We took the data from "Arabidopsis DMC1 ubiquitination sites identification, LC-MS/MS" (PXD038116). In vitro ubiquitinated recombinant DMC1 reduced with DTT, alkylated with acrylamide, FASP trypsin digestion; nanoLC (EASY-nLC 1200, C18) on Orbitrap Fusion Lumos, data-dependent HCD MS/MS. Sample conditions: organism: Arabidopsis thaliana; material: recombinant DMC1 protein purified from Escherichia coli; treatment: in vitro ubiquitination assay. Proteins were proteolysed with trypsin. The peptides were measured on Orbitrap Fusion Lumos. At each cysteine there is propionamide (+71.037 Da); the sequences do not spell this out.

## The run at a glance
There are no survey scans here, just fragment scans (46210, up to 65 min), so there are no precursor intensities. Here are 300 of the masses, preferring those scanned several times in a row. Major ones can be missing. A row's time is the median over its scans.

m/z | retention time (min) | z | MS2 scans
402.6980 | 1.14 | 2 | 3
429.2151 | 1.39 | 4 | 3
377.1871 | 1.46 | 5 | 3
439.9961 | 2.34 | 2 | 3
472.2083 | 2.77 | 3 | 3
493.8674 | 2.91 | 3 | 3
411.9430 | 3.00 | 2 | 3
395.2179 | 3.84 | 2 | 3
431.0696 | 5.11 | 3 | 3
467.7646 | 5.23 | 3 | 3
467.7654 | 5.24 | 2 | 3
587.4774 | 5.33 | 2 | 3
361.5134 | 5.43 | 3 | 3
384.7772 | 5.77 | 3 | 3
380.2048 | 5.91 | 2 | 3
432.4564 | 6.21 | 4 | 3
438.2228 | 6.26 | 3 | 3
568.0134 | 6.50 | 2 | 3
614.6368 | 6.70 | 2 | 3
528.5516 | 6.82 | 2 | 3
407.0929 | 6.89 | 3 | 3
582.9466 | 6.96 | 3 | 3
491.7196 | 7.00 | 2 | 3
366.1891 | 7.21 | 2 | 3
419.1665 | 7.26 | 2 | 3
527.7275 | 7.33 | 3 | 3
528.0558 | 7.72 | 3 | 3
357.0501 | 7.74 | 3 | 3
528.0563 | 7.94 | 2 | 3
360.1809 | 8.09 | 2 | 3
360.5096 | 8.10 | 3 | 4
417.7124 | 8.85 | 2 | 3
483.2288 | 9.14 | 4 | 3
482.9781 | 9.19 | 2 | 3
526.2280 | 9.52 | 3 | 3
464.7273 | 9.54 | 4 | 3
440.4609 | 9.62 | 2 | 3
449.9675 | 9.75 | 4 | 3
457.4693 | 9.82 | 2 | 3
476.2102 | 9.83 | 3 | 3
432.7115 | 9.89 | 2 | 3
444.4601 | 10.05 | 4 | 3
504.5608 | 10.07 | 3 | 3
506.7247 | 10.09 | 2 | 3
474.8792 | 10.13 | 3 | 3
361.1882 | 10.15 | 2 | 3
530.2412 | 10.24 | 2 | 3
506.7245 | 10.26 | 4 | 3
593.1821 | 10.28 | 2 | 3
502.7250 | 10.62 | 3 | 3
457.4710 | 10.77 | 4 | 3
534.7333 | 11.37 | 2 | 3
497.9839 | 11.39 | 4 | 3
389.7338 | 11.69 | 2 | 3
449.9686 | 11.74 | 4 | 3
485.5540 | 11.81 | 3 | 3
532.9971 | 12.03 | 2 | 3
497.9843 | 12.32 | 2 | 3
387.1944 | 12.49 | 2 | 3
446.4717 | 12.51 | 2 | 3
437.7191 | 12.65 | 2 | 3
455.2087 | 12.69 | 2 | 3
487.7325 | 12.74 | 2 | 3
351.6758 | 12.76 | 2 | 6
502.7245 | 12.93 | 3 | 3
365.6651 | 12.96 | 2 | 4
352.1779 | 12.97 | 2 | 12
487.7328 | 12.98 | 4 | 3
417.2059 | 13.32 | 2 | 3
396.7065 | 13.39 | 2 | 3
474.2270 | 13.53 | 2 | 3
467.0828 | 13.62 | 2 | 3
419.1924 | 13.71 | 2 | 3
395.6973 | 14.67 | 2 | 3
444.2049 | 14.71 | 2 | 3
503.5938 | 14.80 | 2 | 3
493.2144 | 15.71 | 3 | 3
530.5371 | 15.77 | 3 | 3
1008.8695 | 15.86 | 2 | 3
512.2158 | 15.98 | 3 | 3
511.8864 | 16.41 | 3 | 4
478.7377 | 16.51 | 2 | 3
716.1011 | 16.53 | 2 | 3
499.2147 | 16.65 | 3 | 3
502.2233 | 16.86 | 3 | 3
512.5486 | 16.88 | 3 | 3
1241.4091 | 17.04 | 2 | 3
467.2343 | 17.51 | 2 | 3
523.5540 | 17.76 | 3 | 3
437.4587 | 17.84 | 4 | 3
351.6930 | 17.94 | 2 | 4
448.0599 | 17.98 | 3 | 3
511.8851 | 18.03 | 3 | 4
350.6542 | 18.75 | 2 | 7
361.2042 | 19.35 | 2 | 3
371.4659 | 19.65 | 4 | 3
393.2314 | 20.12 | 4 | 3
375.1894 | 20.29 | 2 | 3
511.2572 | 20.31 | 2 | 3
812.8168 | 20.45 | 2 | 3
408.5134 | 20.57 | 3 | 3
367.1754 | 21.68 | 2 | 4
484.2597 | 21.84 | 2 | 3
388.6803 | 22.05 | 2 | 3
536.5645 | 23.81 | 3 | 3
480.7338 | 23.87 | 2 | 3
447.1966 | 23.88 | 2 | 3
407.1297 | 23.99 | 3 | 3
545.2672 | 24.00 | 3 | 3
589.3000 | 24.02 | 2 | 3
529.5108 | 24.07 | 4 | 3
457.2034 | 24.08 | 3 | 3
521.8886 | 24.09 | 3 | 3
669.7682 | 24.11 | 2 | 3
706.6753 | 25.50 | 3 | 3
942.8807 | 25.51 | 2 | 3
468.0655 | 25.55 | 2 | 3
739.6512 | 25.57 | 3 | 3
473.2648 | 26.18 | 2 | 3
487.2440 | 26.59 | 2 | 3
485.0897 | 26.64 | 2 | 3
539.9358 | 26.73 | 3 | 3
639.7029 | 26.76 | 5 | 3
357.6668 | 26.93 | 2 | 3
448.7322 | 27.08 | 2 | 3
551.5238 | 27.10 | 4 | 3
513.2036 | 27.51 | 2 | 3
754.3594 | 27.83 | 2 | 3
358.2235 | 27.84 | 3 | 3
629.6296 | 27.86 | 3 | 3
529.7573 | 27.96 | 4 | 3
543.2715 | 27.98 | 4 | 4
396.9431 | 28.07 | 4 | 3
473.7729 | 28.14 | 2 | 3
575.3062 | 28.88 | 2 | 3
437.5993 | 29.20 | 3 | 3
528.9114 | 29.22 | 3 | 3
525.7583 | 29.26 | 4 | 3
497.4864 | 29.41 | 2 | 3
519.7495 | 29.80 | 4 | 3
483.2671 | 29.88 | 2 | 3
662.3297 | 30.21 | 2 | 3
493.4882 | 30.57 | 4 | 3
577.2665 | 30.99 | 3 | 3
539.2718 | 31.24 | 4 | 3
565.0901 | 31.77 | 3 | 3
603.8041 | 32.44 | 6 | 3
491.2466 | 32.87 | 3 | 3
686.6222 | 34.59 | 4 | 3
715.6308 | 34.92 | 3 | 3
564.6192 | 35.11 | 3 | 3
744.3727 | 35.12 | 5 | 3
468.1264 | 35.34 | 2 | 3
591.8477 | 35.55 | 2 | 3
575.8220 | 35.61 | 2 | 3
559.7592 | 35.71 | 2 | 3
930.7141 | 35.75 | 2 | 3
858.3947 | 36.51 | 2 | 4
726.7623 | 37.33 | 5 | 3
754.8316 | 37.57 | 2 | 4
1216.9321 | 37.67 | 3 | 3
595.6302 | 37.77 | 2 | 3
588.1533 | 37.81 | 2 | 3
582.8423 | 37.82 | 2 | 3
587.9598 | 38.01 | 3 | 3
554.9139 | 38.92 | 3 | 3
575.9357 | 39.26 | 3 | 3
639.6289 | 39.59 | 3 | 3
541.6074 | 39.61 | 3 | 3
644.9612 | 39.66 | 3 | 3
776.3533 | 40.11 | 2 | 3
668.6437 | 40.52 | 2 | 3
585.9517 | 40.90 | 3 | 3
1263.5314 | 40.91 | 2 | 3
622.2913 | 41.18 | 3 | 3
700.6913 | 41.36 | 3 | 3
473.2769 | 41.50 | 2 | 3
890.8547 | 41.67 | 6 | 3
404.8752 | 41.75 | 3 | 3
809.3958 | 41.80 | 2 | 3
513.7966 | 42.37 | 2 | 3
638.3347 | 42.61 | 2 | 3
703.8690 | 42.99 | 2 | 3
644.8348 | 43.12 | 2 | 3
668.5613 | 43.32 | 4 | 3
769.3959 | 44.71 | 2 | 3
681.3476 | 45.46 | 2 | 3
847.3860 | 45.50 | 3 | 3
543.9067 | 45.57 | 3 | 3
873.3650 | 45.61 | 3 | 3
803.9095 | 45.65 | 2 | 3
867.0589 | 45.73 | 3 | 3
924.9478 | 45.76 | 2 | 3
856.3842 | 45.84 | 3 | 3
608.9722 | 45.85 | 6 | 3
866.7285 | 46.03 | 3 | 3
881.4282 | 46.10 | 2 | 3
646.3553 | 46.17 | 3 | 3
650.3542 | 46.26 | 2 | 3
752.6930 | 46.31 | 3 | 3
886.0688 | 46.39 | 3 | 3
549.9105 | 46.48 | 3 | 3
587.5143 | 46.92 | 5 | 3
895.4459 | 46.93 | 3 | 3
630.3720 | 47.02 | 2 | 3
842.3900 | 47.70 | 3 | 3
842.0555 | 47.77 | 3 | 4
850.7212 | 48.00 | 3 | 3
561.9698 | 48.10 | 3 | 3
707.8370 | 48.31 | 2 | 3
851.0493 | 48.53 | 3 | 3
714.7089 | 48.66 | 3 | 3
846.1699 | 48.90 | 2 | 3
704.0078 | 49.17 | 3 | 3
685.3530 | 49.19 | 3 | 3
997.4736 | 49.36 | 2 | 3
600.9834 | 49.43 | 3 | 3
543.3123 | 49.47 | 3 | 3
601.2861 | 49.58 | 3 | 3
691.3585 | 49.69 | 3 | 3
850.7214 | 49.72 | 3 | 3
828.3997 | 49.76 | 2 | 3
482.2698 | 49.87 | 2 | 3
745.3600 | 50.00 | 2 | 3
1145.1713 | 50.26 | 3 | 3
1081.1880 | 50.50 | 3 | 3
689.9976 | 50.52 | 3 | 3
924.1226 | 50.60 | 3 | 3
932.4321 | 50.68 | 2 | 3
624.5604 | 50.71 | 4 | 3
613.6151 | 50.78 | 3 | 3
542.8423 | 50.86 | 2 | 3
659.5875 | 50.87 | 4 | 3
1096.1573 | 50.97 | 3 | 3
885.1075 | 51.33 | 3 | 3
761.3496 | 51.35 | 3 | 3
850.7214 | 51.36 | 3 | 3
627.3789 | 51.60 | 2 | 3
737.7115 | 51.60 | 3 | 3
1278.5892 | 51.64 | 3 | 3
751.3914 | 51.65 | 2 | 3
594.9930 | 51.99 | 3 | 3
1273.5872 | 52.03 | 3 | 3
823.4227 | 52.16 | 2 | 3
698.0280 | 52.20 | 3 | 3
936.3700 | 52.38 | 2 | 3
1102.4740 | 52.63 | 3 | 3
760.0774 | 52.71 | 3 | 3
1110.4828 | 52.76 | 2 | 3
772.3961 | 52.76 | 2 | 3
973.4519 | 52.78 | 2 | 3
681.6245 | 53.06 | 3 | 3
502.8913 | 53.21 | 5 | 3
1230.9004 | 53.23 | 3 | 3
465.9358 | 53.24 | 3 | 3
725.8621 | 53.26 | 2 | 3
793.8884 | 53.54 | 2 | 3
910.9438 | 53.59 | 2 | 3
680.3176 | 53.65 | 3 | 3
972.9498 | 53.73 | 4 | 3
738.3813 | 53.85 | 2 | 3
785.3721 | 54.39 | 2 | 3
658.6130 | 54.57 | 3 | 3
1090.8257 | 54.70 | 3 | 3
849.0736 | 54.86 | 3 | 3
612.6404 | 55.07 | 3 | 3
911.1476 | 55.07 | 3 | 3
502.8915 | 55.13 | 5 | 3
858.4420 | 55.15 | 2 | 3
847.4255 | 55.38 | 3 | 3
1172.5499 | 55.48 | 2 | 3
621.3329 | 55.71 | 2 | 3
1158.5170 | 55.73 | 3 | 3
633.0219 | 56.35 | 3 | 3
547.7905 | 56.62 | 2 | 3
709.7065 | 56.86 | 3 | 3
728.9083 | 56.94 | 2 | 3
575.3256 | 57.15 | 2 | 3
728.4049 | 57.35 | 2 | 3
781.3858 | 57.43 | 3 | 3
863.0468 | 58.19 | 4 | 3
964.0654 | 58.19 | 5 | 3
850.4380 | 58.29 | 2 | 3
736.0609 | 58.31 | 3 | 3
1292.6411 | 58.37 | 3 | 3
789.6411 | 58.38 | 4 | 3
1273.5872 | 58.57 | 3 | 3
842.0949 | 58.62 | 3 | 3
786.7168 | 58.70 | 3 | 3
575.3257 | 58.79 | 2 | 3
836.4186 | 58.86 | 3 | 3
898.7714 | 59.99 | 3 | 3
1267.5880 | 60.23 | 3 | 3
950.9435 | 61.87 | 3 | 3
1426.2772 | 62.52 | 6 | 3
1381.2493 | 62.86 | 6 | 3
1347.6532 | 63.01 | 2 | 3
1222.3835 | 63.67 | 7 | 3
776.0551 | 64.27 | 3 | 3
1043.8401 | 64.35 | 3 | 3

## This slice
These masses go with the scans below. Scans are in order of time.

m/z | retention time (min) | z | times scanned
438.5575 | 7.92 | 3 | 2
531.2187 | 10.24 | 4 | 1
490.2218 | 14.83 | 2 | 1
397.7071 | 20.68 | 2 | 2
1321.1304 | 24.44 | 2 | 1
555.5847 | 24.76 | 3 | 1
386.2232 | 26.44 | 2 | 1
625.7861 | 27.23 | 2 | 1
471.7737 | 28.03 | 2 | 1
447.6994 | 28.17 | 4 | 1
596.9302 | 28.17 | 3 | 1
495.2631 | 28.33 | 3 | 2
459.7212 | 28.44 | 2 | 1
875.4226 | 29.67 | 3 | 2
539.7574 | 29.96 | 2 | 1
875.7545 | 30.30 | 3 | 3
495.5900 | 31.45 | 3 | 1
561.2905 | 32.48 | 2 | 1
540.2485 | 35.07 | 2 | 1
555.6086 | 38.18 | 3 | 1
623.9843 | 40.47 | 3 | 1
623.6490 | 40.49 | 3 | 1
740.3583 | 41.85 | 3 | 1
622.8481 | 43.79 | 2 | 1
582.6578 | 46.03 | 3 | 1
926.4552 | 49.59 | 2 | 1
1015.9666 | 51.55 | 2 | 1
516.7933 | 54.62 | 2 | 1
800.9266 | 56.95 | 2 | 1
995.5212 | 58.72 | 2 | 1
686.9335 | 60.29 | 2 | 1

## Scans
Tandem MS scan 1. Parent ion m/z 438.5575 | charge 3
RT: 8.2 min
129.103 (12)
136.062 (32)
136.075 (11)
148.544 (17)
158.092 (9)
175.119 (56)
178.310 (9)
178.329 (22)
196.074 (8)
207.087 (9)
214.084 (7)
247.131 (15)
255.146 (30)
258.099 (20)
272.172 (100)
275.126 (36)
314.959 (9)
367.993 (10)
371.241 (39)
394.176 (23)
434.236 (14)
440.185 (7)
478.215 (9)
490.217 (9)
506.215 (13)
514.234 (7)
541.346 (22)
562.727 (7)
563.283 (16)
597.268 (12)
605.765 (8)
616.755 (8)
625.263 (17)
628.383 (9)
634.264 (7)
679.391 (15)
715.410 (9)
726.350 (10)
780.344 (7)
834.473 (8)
Interpreted peaks: no assignments
Proposed sequence: no peptide assigned

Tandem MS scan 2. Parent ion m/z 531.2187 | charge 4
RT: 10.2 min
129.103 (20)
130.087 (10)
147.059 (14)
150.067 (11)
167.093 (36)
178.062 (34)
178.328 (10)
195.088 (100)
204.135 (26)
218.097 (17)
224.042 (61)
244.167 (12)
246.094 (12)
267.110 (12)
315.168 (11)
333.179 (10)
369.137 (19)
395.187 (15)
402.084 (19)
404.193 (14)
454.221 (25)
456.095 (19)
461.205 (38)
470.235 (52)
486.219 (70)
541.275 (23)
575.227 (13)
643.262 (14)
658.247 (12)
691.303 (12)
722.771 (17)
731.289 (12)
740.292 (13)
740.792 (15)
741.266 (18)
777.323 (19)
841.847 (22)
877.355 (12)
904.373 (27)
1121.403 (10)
Interpreted peaks: 204.135 is y2 +GK | 333.179 is y3 +E | 167.093 is y3++ | 470.235 is y4 +H | 541.275 is y5 +A | 404.193 is y7++ +EH | 691.303 is y11++ | 461.205 is y11+++ | 777.323 is y13++ +GD | 841.847 is y14++ +E | 643.262 is y16+++ +CA | 195.088 is b2 +GH | 369.137 is b3 +C | 741.266 is b7 | 658.247 is b11++ | 722.771 is b12++ +E | 129.103 is y1-H2O | 130.087 is y1-NH3 | 315.168 is y3-H2O | 395.187 is y7-H2O++ | 267.110 is internal-EH | 575.227 is internal-DCRE
Proposed sequence: GHCAEGDCREDEHAHEGK
Match confidence: firm, 99%

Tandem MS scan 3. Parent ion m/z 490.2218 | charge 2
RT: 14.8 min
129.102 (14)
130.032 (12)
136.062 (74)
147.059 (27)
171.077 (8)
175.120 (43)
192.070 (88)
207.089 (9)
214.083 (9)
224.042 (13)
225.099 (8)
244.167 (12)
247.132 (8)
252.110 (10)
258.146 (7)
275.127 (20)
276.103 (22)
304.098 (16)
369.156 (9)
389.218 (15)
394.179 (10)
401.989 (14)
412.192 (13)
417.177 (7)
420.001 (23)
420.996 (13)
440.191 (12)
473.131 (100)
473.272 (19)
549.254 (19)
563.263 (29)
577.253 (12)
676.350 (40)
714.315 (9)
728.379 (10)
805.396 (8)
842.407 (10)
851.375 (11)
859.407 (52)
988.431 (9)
Interpreted peaks: 389.218 is y3 +NQK | 563.263 is y4 +C | 676.350 is y5 +L | 805.396 is y6 +E | 304.098 is b2 +CE | 417.177 is b3 +L | 129.102 is y1-H2O | 258.146 is y2-NH3 | 147.059 is a1 | 276.103 is a2
Proposed sequence: CELCNQK
Match confidence: firm, 98%

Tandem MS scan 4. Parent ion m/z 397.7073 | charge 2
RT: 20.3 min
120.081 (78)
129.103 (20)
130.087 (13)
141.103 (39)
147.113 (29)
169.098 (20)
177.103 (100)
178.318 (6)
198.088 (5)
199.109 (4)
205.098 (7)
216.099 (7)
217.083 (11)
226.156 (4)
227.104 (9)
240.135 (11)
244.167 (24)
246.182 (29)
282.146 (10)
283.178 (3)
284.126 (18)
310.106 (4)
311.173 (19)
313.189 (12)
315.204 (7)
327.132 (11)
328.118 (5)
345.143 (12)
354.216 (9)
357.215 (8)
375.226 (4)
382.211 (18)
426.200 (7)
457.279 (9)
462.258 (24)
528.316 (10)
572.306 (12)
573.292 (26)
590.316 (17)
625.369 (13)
Interpreted peaks: 147.113 is y1 +K | 246.182 is y2 +V | 375.226 is y3 +E | 462.258 is y4 +S | 590.316 is y5 +Q | 205.098 is b2 +GF | 129.103 is y1-H2O | 130.087 is y1-NH3 | 357.215 is y3-H2O | 572.306 is y5-H2O | 573.292 is y5-NH3 | 177.103 is a2 | 198.088 is internal-QS-H2O | 216.099 is internal-QS | 217.083 is internal-SE | 327.132 is internal-QSE-H2O | 345.143 is internal-QSE | 120.081 is immonium F
Proposed sequence: GFQSEVK
Match confidence: firm, 98%

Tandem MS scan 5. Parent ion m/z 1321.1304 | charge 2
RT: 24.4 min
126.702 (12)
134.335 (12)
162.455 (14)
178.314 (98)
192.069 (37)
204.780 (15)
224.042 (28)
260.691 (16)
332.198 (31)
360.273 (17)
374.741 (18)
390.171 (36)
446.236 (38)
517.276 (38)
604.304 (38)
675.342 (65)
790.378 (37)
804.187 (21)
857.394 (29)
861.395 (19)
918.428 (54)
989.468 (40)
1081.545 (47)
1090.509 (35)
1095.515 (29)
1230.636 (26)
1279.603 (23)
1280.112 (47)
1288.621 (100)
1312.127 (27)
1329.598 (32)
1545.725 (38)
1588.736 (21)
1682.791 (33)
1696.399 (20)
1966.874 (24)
Interpreted peaks: 332.198 is y3 +NAK | 446.236 is y4 +N | 517.276 is y5 +A | 604.304 is y6 +S | 675.342 is y7 +A | 790.378 is y8 +D | 861.395 is y9 +A | 918.428 is y10 +G | 989.468 is y11 +A | 1090.509 is y12 +T | 1545.725 is y16 | 1682.791 is y17 +H | 390.171 is b3 +LM[Oxidation]E | 1095.515 is b9 | 1329.598 is y14-NH3 | 1288.621 is prec-CH4SO++ | 1312.127 is prec-NH3++
Proposed sequence: LM[Oxidation]EIAQQQHAQQQTAGADASANNAK selected as M+1
Match confidence: firm, 99%

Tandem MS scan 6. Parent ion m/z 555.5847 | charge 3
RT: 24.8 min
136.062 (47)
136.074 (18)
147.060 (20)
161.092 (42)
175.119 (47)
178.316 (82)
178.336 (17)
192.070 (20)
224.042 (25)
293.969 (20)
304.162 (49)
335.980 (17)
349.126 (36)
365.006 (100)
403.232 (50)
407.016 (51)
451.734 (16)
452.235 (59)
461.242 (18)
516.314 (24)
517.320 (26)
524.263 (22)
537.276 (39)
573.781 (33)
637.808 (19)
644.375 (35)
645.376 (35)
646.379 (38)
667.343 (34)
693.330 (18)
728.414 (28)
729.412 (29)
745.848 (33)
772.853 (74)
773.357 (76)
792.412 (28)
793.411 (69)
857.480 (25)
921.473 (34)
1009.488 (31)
Interpreted peaks: 175.119 is y1 +R | 667.343 is y5 | 1009.488 is y8 +DQV | 573.781 is y9++ +H | 637.808 is y11++ +GA | 745.848 is y13++ +SE | 693.330 is y12-H2O++ | 147.060 is a1 | 136.074 is immonium Y
Proposed sequence: CSEGAHDQVYETVR
Match confidence: good, 90%

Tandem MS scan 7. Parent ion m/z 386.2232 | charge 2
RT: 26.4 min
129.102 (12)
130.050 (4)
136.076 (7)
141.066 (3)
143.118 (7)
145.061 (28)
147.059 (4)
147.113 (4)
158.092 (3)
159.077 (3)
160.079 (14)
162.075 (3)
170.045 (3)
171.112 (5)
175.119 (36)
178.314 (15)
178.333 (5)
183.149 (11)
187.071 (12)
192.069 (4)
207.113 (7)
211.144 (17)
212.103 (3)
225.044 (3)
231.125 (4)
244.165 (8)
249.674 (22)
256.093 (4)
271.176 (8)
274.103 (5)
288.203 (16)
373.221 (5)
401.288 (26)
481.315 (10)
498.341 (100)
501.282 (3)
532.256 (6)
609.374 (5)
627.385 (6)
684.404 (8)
Interpreted peaks: 175.119 is y1 +R | 288.203 is y2 +I | 401.288 is y3 +L | 498.341 is y4 +P | 249.674 is y4++ | 627.385 is y5 +E | 684.404 is y6 +G | 145.061 is b2 +SG | 274.103 is b3 +E | 158.092 is y1-NH3 | 271.176 is y2-NH3 | 481.315 is y4-NH3 | 609.374 is y5-H2O | 256.093 is b3-H2O | 159.077 is internal-GE-CO | 183.149 is internal-PL-CO | 187.071 is internal-GE | 211.144 is internal-PL
Proposed sequence: SGEPLIR
Match confidence: firm, 99%

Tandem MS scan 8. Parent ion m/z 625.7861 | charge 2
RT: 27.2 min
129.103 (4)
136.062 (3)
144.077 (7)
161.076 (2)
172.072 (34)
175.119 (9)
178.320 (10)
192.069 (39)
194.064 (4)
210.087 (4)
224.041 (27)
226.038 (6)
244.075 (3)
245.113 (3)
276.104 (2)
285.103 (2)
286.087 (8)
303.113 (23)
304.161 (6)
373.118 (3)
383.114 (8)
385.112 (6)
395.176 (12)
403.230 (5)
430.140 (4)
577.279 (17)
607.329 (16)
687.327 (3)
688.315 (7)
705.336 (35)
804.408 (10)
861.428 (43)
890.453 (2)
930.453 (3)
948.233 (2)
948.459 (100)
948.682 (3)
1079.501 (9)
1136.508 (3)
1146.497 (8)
Interpreted peaks: 175.119 is y1 +R | 304.161 is y2 +E | 403.230 is y3 +V | 577.279 is y4 +C | 705.336 is y5 +Q | 804.408 is y6 +V | 861.428 is y7 +G | 948.459 is y8 +S | 1079.501 is y9 +M | 172.072 is b2 +NG | 303.113 is b3 +M | 687.327 is y5-H2O | 688.315 is y5-NH3 | 930.453 is y8-H2O | 285.103 is b3-H2O | 286.087 is b3-NH3 | 373.118 is b4-NH3 | 430.140 is b5-NH3 | 144.077 is a2 | 276.104 is internal-GMS
Proposed sequence: NGMSGVQCVER
Match confidence: firm, 99%

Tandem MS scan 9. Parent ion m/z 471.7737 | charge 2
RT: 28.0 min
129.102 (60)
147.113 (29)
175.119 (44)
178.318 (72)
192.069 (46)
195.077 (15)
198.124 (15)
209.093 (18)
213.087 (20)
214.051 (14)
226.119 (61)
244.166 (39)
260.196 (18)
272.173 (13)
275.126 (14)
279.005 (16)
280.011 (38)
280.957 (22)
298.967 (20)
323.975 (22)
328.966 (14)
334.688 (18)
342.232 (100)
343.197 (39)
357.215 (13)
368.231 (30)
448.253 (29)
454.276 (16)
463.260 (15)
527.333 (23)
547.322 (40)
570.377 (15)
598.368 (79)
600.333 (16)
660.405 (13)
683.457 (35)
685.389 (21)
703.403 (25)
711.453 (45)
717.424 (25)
Interpreted peaks: no assignments
Proposed sequence: none found

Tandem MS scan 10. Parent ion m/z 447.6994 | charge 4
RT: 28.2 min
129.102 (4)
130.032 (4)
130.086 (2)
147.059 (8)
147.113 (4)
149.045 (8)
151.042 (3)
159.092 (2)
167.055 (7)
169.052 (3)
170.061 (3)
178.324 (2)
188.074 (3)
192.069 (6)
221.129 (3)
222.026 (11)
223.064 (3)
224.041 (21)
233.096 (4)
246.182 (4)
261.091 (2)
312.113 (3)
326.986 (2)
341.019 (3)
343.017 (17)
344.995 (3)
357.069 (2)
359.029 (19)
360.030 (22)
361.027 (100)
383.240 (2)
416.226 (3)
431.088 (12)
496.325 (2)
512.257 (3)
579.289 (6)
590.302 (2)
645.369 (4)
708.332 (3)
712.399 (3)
Interpreted peaks: 147.113 is y1 +K | 246.182 is y2 +V | 383.240 is y3 +H | 496.325 is y4 +L | 712.399 is y6 +TD | 512.257 is y8++ +CH | 590.302 is y10++ +GV | 261.091 is b2 +ME | 129.102 is y1-H2O | 130.086 is y1-NH3 | 416.226 is y7-H2O++ | 233.096 is a2
Proposed sequence: MECCGVCHTDLHVK
Match confidence: good, 90%

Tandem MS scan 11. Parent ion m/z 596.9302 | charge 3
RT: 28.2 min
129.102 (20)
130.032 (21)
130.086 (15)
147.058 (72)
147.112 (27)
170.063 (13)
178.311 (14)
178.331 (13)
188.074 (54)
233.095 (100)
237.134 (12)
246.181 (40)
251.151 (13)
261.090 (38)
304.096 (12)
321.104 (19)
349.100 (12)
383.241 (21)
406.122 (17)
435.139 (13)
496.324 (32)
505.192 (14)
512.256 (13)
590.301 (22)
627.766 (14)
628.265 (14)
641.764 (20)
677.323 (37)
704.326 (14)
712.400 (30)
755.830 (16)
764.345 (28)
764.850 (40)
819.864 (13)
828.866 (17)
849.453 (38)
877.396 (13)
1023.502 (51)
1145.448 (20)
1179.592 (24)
Interpreted peaks: 147.112 is y1 +K | 246.181 is y2 +V | 383.241 is y3 +H | 496.324 is y4 +L | 712.400 is y6 +TD | 849.453 is y7 +H | 1023.502 is y8 +C | 512.256 is y8++ | 1179.592 is y10 +GV | 590.301 is y10++ | 677.323 is y11++ +C | 764.345 is y12++ +C | 828.866 is y13++ +E | 261.090 is b2 +ME | 435.139 is b3 +C | 129.102 is y1-H2O | 130.086 is y1-NH3 | 755.830 is y12-NH3++ | 819.864 is y13-H2O++ | 233.095 is a2 | 237.134 is internal-HV | 251.151 is internal-LH | 304.096 is internal-EC | 321.104 is internal-CC-CO | 349.100 is internal-CC | 406.122 is internal-CCG | 505.192 is internal-CCGV | 764.850 is y12++ 13C
Proposed sequence: MECCGVCHTDLHVK selected as M+1
Match confidence: firm, 99%

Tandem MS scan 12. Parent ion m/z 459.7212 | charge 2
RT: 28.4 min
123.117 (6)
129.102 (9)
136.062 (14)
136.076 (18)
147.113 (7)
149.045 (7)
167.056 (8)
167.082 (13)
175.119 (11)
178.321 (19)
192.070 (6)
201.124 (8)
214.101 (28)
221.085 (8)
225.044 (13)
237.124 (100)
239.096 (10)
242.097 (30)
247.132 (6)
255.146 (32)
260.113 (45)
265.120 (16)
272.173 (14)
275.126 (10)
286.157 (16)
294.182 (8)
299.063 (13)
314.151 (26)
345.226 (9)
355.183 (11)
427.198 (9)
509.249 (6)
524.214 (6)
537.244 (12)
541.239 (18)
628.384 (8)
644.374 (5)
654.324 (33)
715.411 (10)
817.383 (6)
Interpreted peaks: 255.146 is y2 +HV | 427.198 is y4 +GD | 214.101 is y4++ | 541.239 is y5 +N | 654.324 is y6 +L | 817.383 is y7 +Y | 265.120 is b2 +TY | 524.214 is y5-NH3 | 237.124 is a2 | 136.076 is immonium Y
Proposed sequence: TYLNGDHV
Match confidence: firm, 99%

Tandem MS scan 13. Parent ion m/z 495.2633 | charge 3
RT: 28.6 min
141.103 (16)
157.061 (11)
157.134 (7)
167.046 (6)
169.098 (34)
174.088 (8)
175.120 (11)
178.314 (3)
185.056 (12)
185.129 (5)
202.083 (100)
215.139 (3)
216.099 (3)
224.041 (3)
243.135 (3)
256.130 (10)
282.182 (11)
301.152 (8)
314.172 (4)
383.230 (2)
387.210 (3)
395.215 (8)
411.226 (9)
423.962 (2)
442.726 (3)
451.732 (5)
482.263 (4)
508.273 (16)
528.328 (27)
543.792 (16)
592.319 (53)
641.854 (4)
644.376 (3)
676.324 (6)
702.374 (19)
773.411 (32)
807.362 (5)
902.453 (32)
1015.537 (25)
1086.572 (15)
Interpreted peaks: 175.120 is y1 +R | 528.328 is y4 +PQK | 702.374 is y5 +C | 773.411 is y6 +A | 387.210 is y6++ | 902.453 is y7 +E | 451.732 is y7++ | 1015.537 is y8 +L | 508.273 is y8++ | 1086.572 is y9 +A | 543.792 is y9++ | 592.319 is y10++ +P | 395.215 is y10+++ | 641.854 is y11++ +V | 202.083 is b2 +SN | 301.152 is b3 +V | 442.726 is y7-H2O++ | 185.056 is b2-NH3 | 174.088 is a2 | 141.103 is internal-PA-CO | 157.134 is internal-AL-CO | 169.098 is internal-PA | 185.129 is internal-AL | 215.139 is internal-LE-CO | 243.135 is internal-LE | 282.182 is internal-PAL | 314.172 is internal-ALE | 411.226 is internal-PALE | 482.263 is internal-PALEA
Proposed sequence: SNVPALEACPQKR
Match confidence: firm, 99%

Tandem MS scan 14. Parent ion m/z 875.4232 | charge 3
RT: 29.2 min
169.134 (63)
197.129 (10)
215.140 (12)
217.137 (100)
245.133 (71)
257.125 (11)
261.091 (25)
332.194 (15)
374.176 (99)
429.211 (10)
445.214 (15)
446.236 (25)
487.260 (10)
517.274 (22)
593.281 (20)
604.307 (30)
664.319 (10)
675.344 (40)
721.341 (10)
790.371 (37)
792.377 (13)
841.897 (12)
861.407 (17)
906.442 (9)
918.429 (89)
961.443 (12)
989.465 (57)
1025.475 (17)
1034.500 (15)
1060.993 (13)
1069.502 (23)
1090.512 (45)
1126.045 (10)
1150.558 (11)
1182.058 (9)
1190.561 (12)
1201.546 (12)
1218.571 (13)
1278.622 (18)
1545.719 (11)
Interpreted peaks: 332.194 is y3 +NAK | 446.236 is y4 +N | 517.274 is y5 +A | 604.307 is y6 +S | 675.344 is y7 +A | 790.371 is y8 +D | 861.407 is y9 +A | 918.429 is y10 +G | 989.465 is y11 +A | 1090.512 is y12 +T | 1218.571 is y13 +Q | 1545.719 is y16 +AQQ | 841.897 is y17++ +H | 1069.502 is y21++ | 1126.045 is y22++ +I | 1190.561 is y23++ +E | 245.133 is b2 +LM | 374.176 is b3 +E | 487.260 is b4 +I | 1278.622 is b11 | 429.211 is y4-NH3 | 1201.546 is y13-NH3 | 961.443 is y19-NH3++ | 1025.475 is y20-NH3++ | 1060.993 is y21-NH3++ | 1182.058 is y23-NH3++ | 217.137 is a2 | 257.125 is internal-QQ | 261.091 is internal-ME | 445.214 is internal-MEIA
Proposed sequence: LMEIAQQQHAQQQTAGADASANNAK
Match confidence: firm, 99%

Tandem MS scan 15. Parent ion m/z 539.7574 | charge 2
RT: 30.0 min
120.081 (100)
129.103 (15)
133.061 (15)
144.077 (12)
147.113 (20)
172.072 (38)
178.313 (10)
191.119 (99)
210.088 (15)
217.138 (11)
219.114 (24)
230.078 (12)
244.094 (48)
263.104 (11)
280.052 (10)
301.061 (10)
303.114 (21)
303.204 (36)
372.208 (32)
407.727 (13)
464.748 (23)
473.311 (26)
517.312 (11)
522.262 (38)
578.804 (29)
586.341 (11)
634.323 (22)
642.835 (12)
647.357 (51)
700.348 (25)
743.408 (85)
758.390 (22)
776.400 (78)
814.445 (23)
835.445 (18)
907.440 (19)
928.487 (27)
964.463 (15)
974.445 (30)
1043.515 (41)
Interpreted peaks: 147.113 is y1 +K | 303.204 is y3 +GV | 473.311 is y5 +GI | 647.357 is y6 +C | 776.400 is y7 +E | 907.440 is y8 +M | 964.463 is y9 +G | 172.072 is b2 +NG | 303.114 is b3 +M | 129.103 is y1-H2O | 758.390 is y7-H2O | 144.077 is a2
Proposed sequence: NGMECGIGVK
Match confidence: firm, 99%

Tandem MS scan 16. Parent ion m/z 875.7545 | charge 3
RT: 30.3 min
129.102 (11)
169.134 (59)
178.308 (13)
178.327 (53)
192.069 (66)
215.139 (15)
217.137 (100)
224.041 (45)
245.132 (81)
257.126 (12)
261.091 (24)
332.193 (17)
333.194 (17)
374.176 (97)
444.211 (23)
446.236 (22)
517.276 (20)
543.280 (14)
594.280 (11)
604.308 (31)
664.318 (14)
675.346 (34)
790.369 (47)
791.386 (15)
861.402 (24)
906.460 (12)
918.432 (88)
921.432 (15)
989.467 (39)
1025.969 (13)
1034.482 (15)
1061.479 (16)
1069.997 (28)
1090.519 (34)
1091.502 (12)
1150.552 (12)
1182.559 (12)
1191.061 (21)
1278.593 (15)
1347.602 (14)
Interpreted peaks: 332.193 is y3 +NAK | 446.236 is y4 +N | 517.276 is y5 +A | 604.308 is y6 +S | 675.346 is y7 +A | 790.369 is y8 +D | 861.402 is y9 +A | 918.432 is y10 +G | 989.467 is y11 +A | 1090.519 is y12 +T | 1347.602 is y14 +Q[Deamidated]Q | 1034.482 is y20++ | 1069.997 is y21++ +A | 1191.061 is y23++ +EI | 245.132 is b2 +LM | 374.176 is b3 +E | 1150.552 is b10 | 129.102 is y1-H2O | 1025.969 is y20-NH3++ | 1061.479 is y21-NH3++ | 1182.559 is y23-NH3++ | 217.137 is a2 | 257.126 is internal-QQ | 261.091 is internal-ME
Proposed sequence: LMEIAQQQHAQQ[Deamidated]QTAGADASANNAK
Match confidence: tentative, 50%
Other contenders: LMEIAQQQHAQQQ[Deamidated]TAGADASANNAK [speculative, 30%]; LMEIAQQQHAQ[Deamidated]QQTAGADASANNAK [speculative, 10%]
Positional isomers that this scan does not fully resolve.

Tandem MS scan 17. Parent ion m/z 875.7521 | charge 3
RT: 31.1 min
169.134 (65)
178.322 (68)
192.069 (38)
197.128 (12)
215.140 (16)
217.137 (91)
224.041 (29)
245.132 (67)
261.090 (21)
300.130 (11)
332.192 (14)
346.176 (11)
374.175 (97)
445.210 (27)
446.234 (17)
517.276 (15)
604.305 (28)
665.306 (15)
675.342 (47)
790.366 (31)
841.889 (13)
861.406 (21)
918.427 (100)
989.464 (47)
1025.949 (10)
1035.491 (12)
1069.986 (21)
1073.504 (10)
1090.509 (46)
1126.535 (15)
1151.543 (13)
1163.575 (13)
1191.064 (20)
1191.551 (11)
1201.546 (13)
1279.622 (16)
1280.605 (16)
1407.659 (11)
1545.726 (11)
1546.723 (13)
Interpreted peaks: 332.192 is y3 +NAK | 446.234 is y4 +N | 517.276 is y5 +A | 604.305 is y6 +S | 675.342 is y7 +A | 790.366 is y8 +D | 861.406 is y9 +A | 918.427 is y10 +G | 989.464 is y11 +A | 1090.509 is y12 +T | 1545.726 is y16 | 841.889 is y17++ +H | 1069.986 is y21++ | 1126.535 is y22++ +I | 1191.064 is y23++ +E | 245.132 is b2 +LM | 374.175 is b3 +E | 1151.543 is b10 | 1279.622 is b11 +Q | 1407.659 is b12 +Q | 1073.504 is y12-NH3 | 1201.546 is y13-NH3 | 665.306 is y14-NH3++ | 1025.949 is y20-NH3++ | 217.137 is a2 | 346.176 is a3 | 261.090 is internal-ME | 300.130 is internal-ANN | 445.210 is internal-MEIA | 1546.723 is y16 13C
Proposed sequence: LMEIAQ[Deamidated]QQHAQQQTAGADASANNAK
Match confidence: speculative, 35%
Other contenders: LMEIAQQ[Deamidated]QHAQQQTAGADASANNAK [speculative, 30%]; LMEIAQQQ[Deamidated]HAQQQTAGADASANNAK [speculative, 30%]
Positional isomers that this scan does not fully resolve.

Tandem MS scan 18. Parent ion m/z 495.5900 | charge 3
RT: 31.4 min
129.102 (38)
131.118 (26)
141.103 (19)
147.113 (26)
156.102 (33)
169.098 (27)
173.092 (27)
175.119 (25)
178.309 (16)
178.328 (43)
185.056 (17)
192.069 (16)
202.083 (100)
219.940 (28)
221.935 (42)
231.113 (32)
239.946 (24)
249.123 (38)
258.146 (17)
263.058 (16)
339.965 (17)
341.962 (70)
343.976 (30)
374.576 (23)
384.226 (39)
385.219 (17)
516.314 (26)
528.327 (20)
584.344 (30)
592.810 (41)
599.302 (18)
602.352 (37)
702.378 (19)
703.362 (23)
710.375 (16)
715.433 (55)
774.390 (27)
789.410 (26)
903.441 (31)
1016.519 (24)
Interpreted peaks: 175.119 is y1 +R | 703.362 is y5 | 774.390 is y6 +A | 903.441 is y7 +E | 1016.519 is y8 +L | 592.810 is y10++ +PA | 202.083 is b2 +SN | 185.056 is b2-NH3
Proposed sequence: SNVPALEACPQ[Deamidated]KR
Match confidence: tentative, 45%

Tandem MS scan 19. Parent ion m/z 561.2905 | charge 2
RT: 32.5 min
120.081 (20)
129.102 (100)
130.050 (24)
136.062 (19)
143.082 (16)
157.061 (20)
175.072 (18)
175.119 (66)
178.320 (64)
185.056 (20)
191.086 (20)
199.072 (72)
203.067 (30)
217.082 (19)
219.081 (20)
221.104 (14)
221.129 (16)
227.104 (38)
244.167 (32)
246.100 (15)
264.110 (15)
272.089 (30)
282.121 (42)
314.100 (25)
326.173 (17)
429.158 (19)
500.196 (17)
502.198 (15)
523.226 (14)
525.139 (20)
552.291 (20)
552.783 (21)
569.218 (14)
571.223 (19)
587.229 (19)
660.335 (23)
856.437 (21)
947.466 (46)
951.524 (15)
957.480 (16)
Interpreted peaks: 175.119 is y1 +R | 660.335 is y6 | 947.466 is b9 | 856.437 is y8-NH3 | 957.480 is y9-NH3 | 221.129 is a2 | 552.291 is prec-H2O++ | 552.783 is prec-NH3++ | 120.081 is immonium F
Proposed sequence: FTGRGELADR
Match confidence: tentative, 50%

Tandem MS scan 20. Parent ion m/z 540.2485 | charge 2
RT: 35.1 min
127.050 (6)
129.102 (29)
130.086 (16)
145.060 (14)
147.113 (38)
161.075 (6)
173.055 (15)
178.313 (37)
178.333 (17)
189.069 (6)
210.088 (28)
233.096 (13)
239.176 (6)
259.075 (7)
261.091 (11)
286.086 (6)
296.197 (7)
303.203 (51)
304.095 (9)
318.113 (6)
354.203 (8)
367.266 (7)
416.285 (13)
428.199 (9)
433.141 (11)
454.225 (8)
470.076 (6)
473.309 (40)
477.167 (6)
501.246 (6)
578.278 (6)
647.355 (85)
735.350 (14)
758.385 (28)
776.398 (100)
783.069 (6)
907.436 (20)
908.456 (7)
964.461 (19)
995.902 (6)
Against scan 15, this peptide measures about 0.98 Da heavier. Shared peaks include scan 15's y1, y3, y5, y6, y7, y8 and y9. Moved by the same mass: that scan's b2 to 173.055, b3 to 304.095.
Interpreted peaks: 147.113 is y1 +K | 303.203 is y3 +GV | 416.285 is y4 +I | 473.309 is y5 +G | 647.355 is y6 +C | 776.398 is y7 +E | 907.436 is y8 +M | 454.225 is y8++ | 964.461 is y9 +G | 173.055 is b2 +N[Deamidated]G | 304.095 is b3 +M | 433.141 is b4 +E | 129.102 is y1-H2O | 130.086 is y1-NH3 | 758.385 is y7-H2O | 286.086 is b3-H2O | 145.060 is a2 | 161.075 is internal-GM-CO | 189.069 is internal-GM | 233.096 is internal-ME-CO | 261.091 is internal-ME | 318.113 is internal-GME
Proposed sequence: N[Deamidated]GMECGIGVK
Match confidence: firm, 99%

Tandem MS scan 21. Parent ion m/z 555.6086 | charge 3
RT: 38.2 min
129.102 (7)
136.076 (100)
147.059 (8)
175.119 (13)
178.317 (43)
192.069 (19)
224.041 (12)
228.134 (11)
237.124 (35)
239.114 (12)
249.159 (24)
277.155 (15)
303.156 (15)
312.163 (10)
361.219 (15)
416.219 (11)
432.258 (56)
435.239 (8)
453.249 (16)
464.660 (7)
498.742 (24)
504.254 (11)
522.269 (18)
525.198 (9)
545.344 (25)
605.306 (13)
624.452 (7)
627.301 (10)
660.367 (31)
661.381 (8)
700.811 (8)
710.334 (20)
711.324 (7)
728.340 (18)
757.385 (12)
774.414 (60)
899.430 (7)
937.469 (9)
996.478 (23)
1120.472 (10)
Interpreted peaks: 175.119 is y1 +R | 361.219 is y3 +SV | 432.258 is y4 +A | 545.344 is y5 +L | 660.367 is y6 +D | 774.414 is y7 +N | 937.469 is y8 +Y | 239.114 is b2 +HT | 453.249 is b4 +LT | 627.301 is b5 +C | 728.340 is b6 +T | 1120.472 is b9 +YND | 757.385 is y7-NH3 | 435.239 is b4-H2O | 710.334 is b6-H2O | 136.076 is immonium Y
Proposed sequence: HTLTCTYNDLASVR
Match confidence: firm, 99%

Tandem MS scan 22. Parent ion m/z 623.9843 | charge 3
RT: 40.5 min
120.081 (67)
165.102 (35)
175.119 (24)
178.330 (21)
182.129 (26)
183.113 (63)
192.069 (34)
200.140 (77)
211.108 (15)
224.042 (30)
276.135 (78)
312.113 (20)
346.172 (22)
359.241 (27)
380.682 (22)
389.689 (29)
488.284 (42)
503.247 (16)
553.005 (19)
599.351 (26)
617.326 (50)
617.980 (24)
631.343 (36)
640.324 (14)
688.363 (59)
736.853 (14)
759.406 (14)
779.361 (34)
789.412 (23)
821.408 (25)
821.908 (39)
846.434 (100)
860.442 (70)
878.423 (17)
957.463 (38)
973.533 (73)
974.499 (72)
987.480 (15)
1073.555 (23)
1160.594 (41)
Interpreted peaks: 175.119 is y1 +R | 359.241 is y3 +LA | 488.284 is y4 +E | 617.326 is y5 +E | 688.363 is y6 +A | 789.412 is y7 +T | 846.434 is y8 +G | 974.499 is y9 +Q | 1073.555 is y10 +V | 1160.594 is y11 +S | 821.408 is y15++ | 957.463 is y9-NH3 | 640.324 is y12-H2O++ | 211.108 is b2-NH3 | 346.172 is b6-H2O++ | 389.689 is b7-H2O++ | 878.423 is b8-NH3 | 503.247 is b9-H2O++ | 200.140 is a2 | 617.980 is prec-NH3+++ | 312.113 is internal-CH | 821.908 is y15++ 13C
Proposed sequence: QVGLCHSVQGTAEELAR selected as M+1
Match confidence: firm, 99%

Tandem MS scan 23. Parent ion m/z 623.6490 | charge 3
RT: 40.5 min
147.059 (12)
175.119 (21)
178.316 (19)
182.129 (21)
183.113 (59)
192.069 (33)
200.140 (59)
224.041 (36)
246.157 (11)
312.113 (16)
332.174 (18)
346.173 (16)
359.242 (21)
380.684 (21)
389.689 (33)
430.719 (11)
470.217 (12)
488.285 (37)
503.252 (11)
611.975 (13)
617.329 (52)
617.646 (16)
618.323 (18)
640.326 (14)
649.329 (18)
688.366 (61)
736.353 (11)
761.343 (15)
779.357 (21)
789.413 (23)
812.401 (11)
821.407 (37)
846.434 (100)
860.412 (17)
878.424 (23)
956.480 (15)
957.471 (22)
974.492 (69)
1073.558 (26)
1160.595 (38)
Interpreted peaks: 175.119 is y1 +R | 246.157 is y2 +A | 359.242 is y3 +L | 488.285 is y4 +E | 617.329 is y5 +E | 688.366 is y6 +A | 789.413 is y7 +T | 846.434 is y8 +G | 974.492 is y9 +Q | 1073.558 is y10 +V | 1160.595 is y11 +S | 649.329 is y12++ +H | 736.353 is y13++ +C | 821.407 is y15++ +GL | 812.401 is b15++ | 956.480 is y9-H2O | 957.471 is y9-NH3 | 640.326 is y12-H2O++ | 346.173 is b6-H2O++ | 779.357 is b7-NH3 | 389.689 is b7-H2O++ | 878.424 is b8-NH3 | 503.252 is b9-H2O++ | 200.140 is a2 | 617.646 is prec-H2O+++ | 312.113 is internal-CH
Proposed sequence: QVGLCHSVQGTAEELAR
Match confidence: firm, 99%

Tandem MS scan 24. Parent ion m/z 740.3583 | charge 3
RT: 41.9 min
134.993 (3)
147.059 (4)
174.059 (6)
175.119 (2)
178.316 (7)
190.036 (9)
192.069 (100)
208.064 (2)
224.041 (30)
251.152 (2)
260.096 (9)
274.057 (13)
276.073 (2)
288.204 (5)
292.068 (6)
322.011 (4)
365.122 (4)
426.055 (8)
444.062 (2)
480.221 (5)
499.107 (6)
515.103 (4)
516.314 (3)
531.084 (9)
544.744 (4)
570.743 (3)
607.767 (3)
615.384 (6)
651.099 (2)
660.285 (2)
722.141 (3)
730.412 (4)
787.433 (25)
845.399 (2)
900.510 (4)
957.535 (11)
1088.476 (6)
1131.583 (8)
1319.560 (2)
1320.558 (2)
Interpreted peaks: 175.119 is y1 +R | 288.204 is y2 +I | 516.314 is y4 +VE | 615.384 is y5 +V | 730.412 is y6 +D | 787.433 is y7 +G | 900.510 is y8 +I | 957.535 is y9 +G | 1131.583 is y10 +C | 251.152 is b2 +LH | 845.399 is b7 | 480.221 is b8++ +N | 1088.476 is b9 +E | 544.744 is b9++ | 1319.560 is b11 +CG | 1320.558 is b11 13C
Proposed sequence: LHVHDENNECGIGDVVEIR
Match confidence: firm, 99%

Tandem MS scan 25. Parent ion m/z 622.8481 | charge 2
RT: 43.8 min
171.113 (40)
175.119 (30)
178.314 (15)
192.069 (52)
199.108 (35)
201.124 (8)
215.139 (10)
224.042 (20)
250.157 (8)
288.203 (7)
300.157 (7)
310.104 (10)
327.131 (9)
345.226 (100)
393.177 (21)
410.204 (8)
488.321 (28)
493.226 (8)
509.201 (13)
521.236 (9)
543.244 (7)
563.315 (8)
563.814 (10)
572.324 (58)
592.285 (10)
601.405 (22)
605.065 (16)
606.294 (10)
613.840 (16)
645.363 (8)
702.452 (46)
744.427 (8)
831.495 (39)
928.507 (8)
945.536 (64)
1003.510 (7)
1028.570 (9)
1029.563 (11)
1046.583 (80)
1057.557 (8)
Interpreted peaks: 175.119 is y1 +R | 288.203 is y2 +I | 488.321 is y4 +SI | 601.405 is y5 +L | 702.452 is y6 +T | 831.495 is y7 +E | 945.536 is y8 +N | 1046.583 is y9 +T | 572.324 is y10++ +P | 199.108 is b2 +TP | 300.157 is b3 +T | 543.244 is b5 +NE | 928.507 is y8-NH3 | 1028.570 is y9-H2O | 1029.563 is y9-NH3 | 563.315 is y10-H2O++ | 563.814 is y10-NH3++ | 171.113 is a2 | 613.840 is prec-H2O++ | 201.124 is internal-LS | 215.139 is internal-TL
Proposed sequence: TPTNETLSIIR
Match confidence: firm, 99%

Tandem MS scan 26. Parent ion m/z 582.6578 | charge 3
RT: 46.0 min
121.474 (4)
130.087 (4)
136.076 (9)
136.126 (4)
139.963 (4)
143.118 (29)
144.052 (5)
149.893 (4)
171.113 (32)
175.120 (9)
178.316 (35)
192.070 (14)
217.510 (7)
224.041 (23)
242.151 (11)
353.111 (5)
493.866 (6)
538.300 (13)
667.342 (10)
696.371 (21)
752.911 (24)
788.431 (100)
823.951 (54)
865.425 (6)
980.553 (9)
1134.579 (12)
Interpreted peaks: 175.120 is y1 +R | 538.300 is y4 +YIS | 667.342 is y5 +E | 1134.579 is y10 | 696.371 is y12++ +TR | 752.911 is y13++ +I | 788.431 is y14++ +A | 823.951 is y15++ +A | 171.113 is b2 +VA | 242.151 is b3 +A | 980.553 is b10 | 143.118 is a2 | 136.076 is immonium Y
Proposed sequence: VAAITRPAEAVEYISR
Match confidence: firm, 99%

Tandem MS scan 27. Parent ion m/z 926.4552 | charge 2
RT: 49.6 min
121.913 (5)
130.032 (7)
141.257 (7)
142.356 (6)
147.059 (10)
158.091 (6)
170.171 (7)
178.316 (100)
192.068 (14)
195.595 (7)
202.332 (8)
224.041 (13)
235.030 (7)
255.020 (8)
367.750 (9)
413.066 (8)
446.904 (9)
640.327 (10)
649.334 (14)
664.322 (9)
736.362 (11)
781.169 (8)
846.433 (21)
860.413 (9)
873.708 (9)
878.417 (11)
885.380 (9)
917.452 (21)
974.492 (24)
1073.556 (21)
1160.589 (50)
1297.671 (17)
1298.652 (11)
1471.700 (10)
Against scan 23, this peptide measures about 17.03 Da lighter. Shared peaks include scan 23's y8, y9, y10, y11, y12++ and y13++.
Interpreted peaks: 846.433 is y8 | 974.492 is y9 +Q | 1073.556 is y10 +V | 1160.589 is y11 +S | 1297.671 is y12 +H | 649.334 is y12++ | 1471.700 is y13 +C | 736.362 is y13++ | 878.417 is b8 | 158.091 is y1-NH3 | 640.327 is y12-H2O++ | 860.413 is b8-H2O | 917.452 is prec-H2O++
Proposed sequence: [Gln->pyro-Glu]-QVGLCHSVQGTAEELAR
Match confidence: good, 90%

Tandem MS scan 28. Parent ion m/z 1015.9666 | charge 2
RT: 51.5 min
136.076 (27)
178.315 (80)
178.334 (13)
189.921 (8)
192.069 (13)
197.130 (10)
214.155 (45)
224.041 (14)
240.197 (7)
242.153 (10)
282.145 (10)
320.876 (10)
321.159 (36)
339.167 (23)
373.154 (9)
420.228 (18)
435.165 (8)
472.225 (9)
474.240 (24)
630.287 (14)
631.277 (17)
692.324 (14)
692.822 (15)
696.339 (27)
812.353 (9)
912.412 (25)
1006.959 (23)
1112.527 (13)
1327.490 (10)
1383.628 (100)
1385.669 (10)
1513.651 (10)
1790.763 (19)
Interpreted peaks: 321.159 is y2 +CK | 420.228 is y3 +V | 696.339 is y5 +FE | 912.412 is y7 +TD | 1112.527 is y9 +TV | 1383.628 is y11 +PC | 692.324 is y11++ | 242.153 is b2 +QI | 282.145 is b3-NH3 | 339.167 is b4-NH3 | 630.287 is b6-H2O | 631.277 is b6-NH3 | 214.155 is a2 | 1006.959 is prec-H2O++ | 373.154 is internal-PCT | 472.225 is internal-PCTV | 136.076 is immonium Y | 692.822 is y11++ 13C
Proposed sequence: QIGGYEPCTVTDFEVCK
Match confidence: good, 90%

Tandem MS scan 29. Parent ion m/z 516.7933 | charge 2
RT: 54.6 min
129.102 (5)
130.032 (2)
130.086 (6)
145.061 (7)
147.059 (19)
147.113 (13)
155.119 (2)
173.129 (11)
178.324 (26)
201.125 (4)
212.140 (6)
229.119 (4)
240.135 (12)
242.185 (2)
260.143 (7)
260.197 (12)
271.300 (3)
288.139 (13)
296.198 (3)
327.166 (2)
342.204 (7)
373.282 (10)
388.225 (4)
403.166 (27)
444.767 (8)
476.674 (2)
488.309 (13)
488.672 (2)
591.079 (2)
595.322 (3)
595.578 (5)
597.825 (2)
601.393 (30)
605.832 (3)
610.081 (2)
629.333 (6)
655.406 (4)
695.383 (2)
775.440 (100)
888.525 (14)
Interpreted peaks: 147.113 is y1 +K | 260.197 is y2 +L | 373.282 is y3 +I | 488.309 is y4 +D | 601.393 is y5 +L | 775.440 is y6 +C | 388.225 is y6++ | 888.525 is y7 +I | 444.767 is y7++ | 145.061 is b2 +GS | 129.102 is y1-H2O | 130.086 is y1-NH3 | 242.185 is y2-H2O | 240.135 is b3-H2O | 173.129 is internal-SI-CO | 201.125 is internal-SI | 229.119 is internal-LD | 260.143 is internal-IC-CO | 288.139 is internal-IC | 342.204 is internal-LDI | 403.166 is internal-CLD
Proposed sequence: GSICLDILK
Match confidence: firm, 99%

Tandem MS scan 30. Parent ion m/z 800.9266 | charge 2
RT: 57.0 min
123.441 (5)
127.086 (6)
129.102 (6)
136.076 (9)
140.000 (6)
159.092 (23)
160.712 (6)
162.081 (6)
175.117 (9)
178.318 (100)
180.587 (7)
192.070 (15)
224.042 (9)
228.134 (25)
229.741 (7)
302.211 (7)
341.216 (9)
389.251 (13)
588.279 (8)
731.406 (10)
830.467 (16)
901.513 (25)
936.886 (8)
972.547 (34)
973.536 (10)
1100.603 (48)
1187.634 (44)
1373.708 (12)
Interpreted peaks: 175.117 is y1 +R | 389.251 is y3 +TL | 731.406 is y6 +NID | 830.467 is y7 +V | 901.513 is y8 +A | 972.547 is y9 +A | 1100.603 is y11 +GA | 1187.634 is y12 +S | 1373.708 is y13 +W | 228.134 is b2 +IN | 159.092 is immonium W
Proposed sequence: INWSGAAAVNIDTLR
Match confidence: firm, 99%

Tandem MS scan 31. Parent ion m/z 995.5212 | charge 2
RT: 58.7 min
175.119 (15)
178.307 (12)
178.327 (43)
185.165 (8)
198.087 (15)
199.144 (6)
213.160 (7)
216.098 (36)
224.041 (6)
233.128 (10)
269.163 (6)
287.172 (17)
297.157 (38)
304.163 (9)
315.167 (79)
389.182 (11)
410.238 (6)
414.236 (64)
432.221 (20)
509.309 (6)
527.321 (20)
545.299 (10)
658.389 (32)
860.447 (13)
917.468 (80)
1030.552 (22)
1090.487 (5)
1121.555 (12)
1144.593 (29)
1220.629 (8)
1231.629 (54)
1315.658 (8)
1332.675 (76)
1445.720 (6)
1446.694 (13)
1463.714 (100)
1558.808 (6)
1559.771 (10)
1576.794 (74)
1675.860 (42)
Interpreted peaks: 175.119 is y1 +R | 304.163 is y2 +E | 432.221 is y3 +Q | 545.299 is y4 +I | 658.389 is y5 +L | 860.447 is y7 +SD | 917.468 is y8 +G | 1030.552 is y9 +L | 1144.593 is y10 +N | 1231.629 is y11 +S | 1332.675 is y12 +T | 1463.714 is y13 +M | 1576.794 is y14 +I | 1675.860 is y15 +V | 216.098 is b2 +NT | 315.167 is b3 +V | 414.236 is b4 +V | 527.321 is b5 +I | 1445.720 is b14 | 1558.808 is b15 +I | 1315.658 is y12-NH3 | 1446.694 is y13-NH3 | 1559.771 is y14-NH3 | 198.087 is b2-H2O | 297.157 is b3-H2O | 509.309 is b5-H2O | 287.172 is a3 | 185.165 is internal-VI-CO | 199.144 is internal-VV | 213.160 is internal-VI
Proposed sequence: NTVVIMTSNLGSDLIQER
Match confidence: firm, 99%

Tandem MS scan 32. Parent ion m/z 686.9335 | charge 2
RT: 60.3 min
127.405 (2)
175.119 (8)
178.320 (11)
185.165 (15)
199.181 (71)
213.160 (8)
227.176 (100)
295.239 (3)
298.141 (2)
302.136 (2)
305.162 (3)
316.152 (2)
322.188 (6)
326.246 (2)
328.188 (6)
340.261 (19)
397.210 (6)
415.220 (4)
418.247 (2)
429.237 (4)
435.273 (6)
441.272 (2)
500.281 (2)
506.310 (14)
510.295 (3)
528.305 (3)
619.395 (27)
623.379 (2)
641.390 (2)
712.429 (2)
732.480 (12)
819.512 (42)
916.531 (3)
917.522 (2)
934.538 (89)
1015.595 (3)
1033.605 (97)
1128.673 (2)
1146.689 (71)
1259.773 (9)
Interpreted peaks: 175.119 is y1 +R | 322.188 is y2 +F | 435.273 is y3 +L | 506.310 is y4 +A | 619.395 is y5 +I | 732.480 is y6 +I | 819.512 is y7 +S | 934.538 is y8 +D | 1033.605 is y9 +V | 1146.689 is y10 +I | 1259.773 is y11 +L | 227.176 is b2 +IL | 340.261 is b3 +I | 641.390 is b6 +VDS | 305.162 is y2-NH3 | 418.247 is y3-NH3 | 916.531 is y8-H2O | 1015.595 is y9-H2O | 1128.673 is y10-H2O | 623.379 is b6-H2O | 199.181 is a2 | 185.165 is internal-IV-CO | 213.160 is internal-IV | 298.141 is internal-DSI-H2O | 302.136 is internal-VDS | 316.152 is internal-DSI | 326.246 is internal-LIV | 328.188 is internal-IVD | 415.220 is internal-IVDS | 429.237 is internal-DSII | 441.272 is internal-LIVD
Proposed sequence: ILIVDSIIALFR
Match confidence: firm, 99%

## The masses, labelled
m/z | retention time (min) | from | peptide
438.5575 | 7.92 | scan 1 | not assigned
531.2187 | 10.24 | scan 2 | GHCAEGDCREDEHAHEGK
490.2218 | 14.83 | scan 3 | CELCNQK
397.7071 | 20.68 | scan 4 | GFQSEVK
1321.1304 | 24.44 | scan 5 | LM[Oxidation]EIAQQQHAQQQTAGADASANNAK selected as M+1
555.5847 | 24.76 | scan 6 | CSEGAHDQVYETVR
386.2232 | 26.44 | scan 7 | SGEPLIR
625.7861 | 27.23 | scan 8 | NGMSGVQCVER
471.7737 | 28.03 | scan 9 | not assigned
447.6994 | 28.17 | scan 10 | MECCGVCHTDLHVK
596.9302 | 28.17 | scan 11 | MECCGVCHTDLHVK selected as M+1
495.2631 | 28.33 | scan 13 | SNVPALEACPQKR
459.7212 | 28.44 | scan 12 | TYLNGDHV
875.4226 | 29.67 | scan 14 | LMEIAQQQHAQQQTAGADASANNAK
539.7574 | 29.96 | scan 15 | NGMECGIGVK
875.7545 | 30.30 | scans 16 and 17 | LMEIAQQQHAQQ[Deamidated]QTAGADASANNAK (site uncertain)
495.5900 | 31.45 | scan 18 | SNVPALEACPQ[Deamidated]KR (only a guess)
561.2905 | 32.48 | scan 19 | FTGRGELADR (only a guess)
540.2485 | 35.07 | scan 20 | N[Deamidated]GMECGIGVK
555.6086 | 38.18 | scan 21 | HTLTCTYNDLASVR
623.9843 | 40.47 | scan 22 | QVGLCHSVQGTAEELAR selected as M+1
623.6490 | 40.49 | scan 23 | QVGLCHSVQGTAEELAR
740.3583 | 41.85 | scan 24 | LHVHDENNECGIGDVVEIR
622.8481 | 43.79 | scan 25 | TPTNETLSIIR
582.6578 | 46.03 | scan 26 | VAAITRPAEAVEYISR
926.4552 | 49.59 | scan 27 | [Gln->pyro-Glu]-QVGLCHSVQGTAEELAR
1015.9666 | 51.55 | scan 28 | QIGGYEPCTVTDFEVCK
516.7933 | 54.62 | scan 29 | GSICLDILK
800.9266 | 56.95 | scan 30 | INWSGAAAVNIDTLR
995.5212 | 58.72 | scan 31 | NTVVIMTSNLGSDLIQER
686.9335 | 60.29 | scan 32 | ILIVDSIIALFR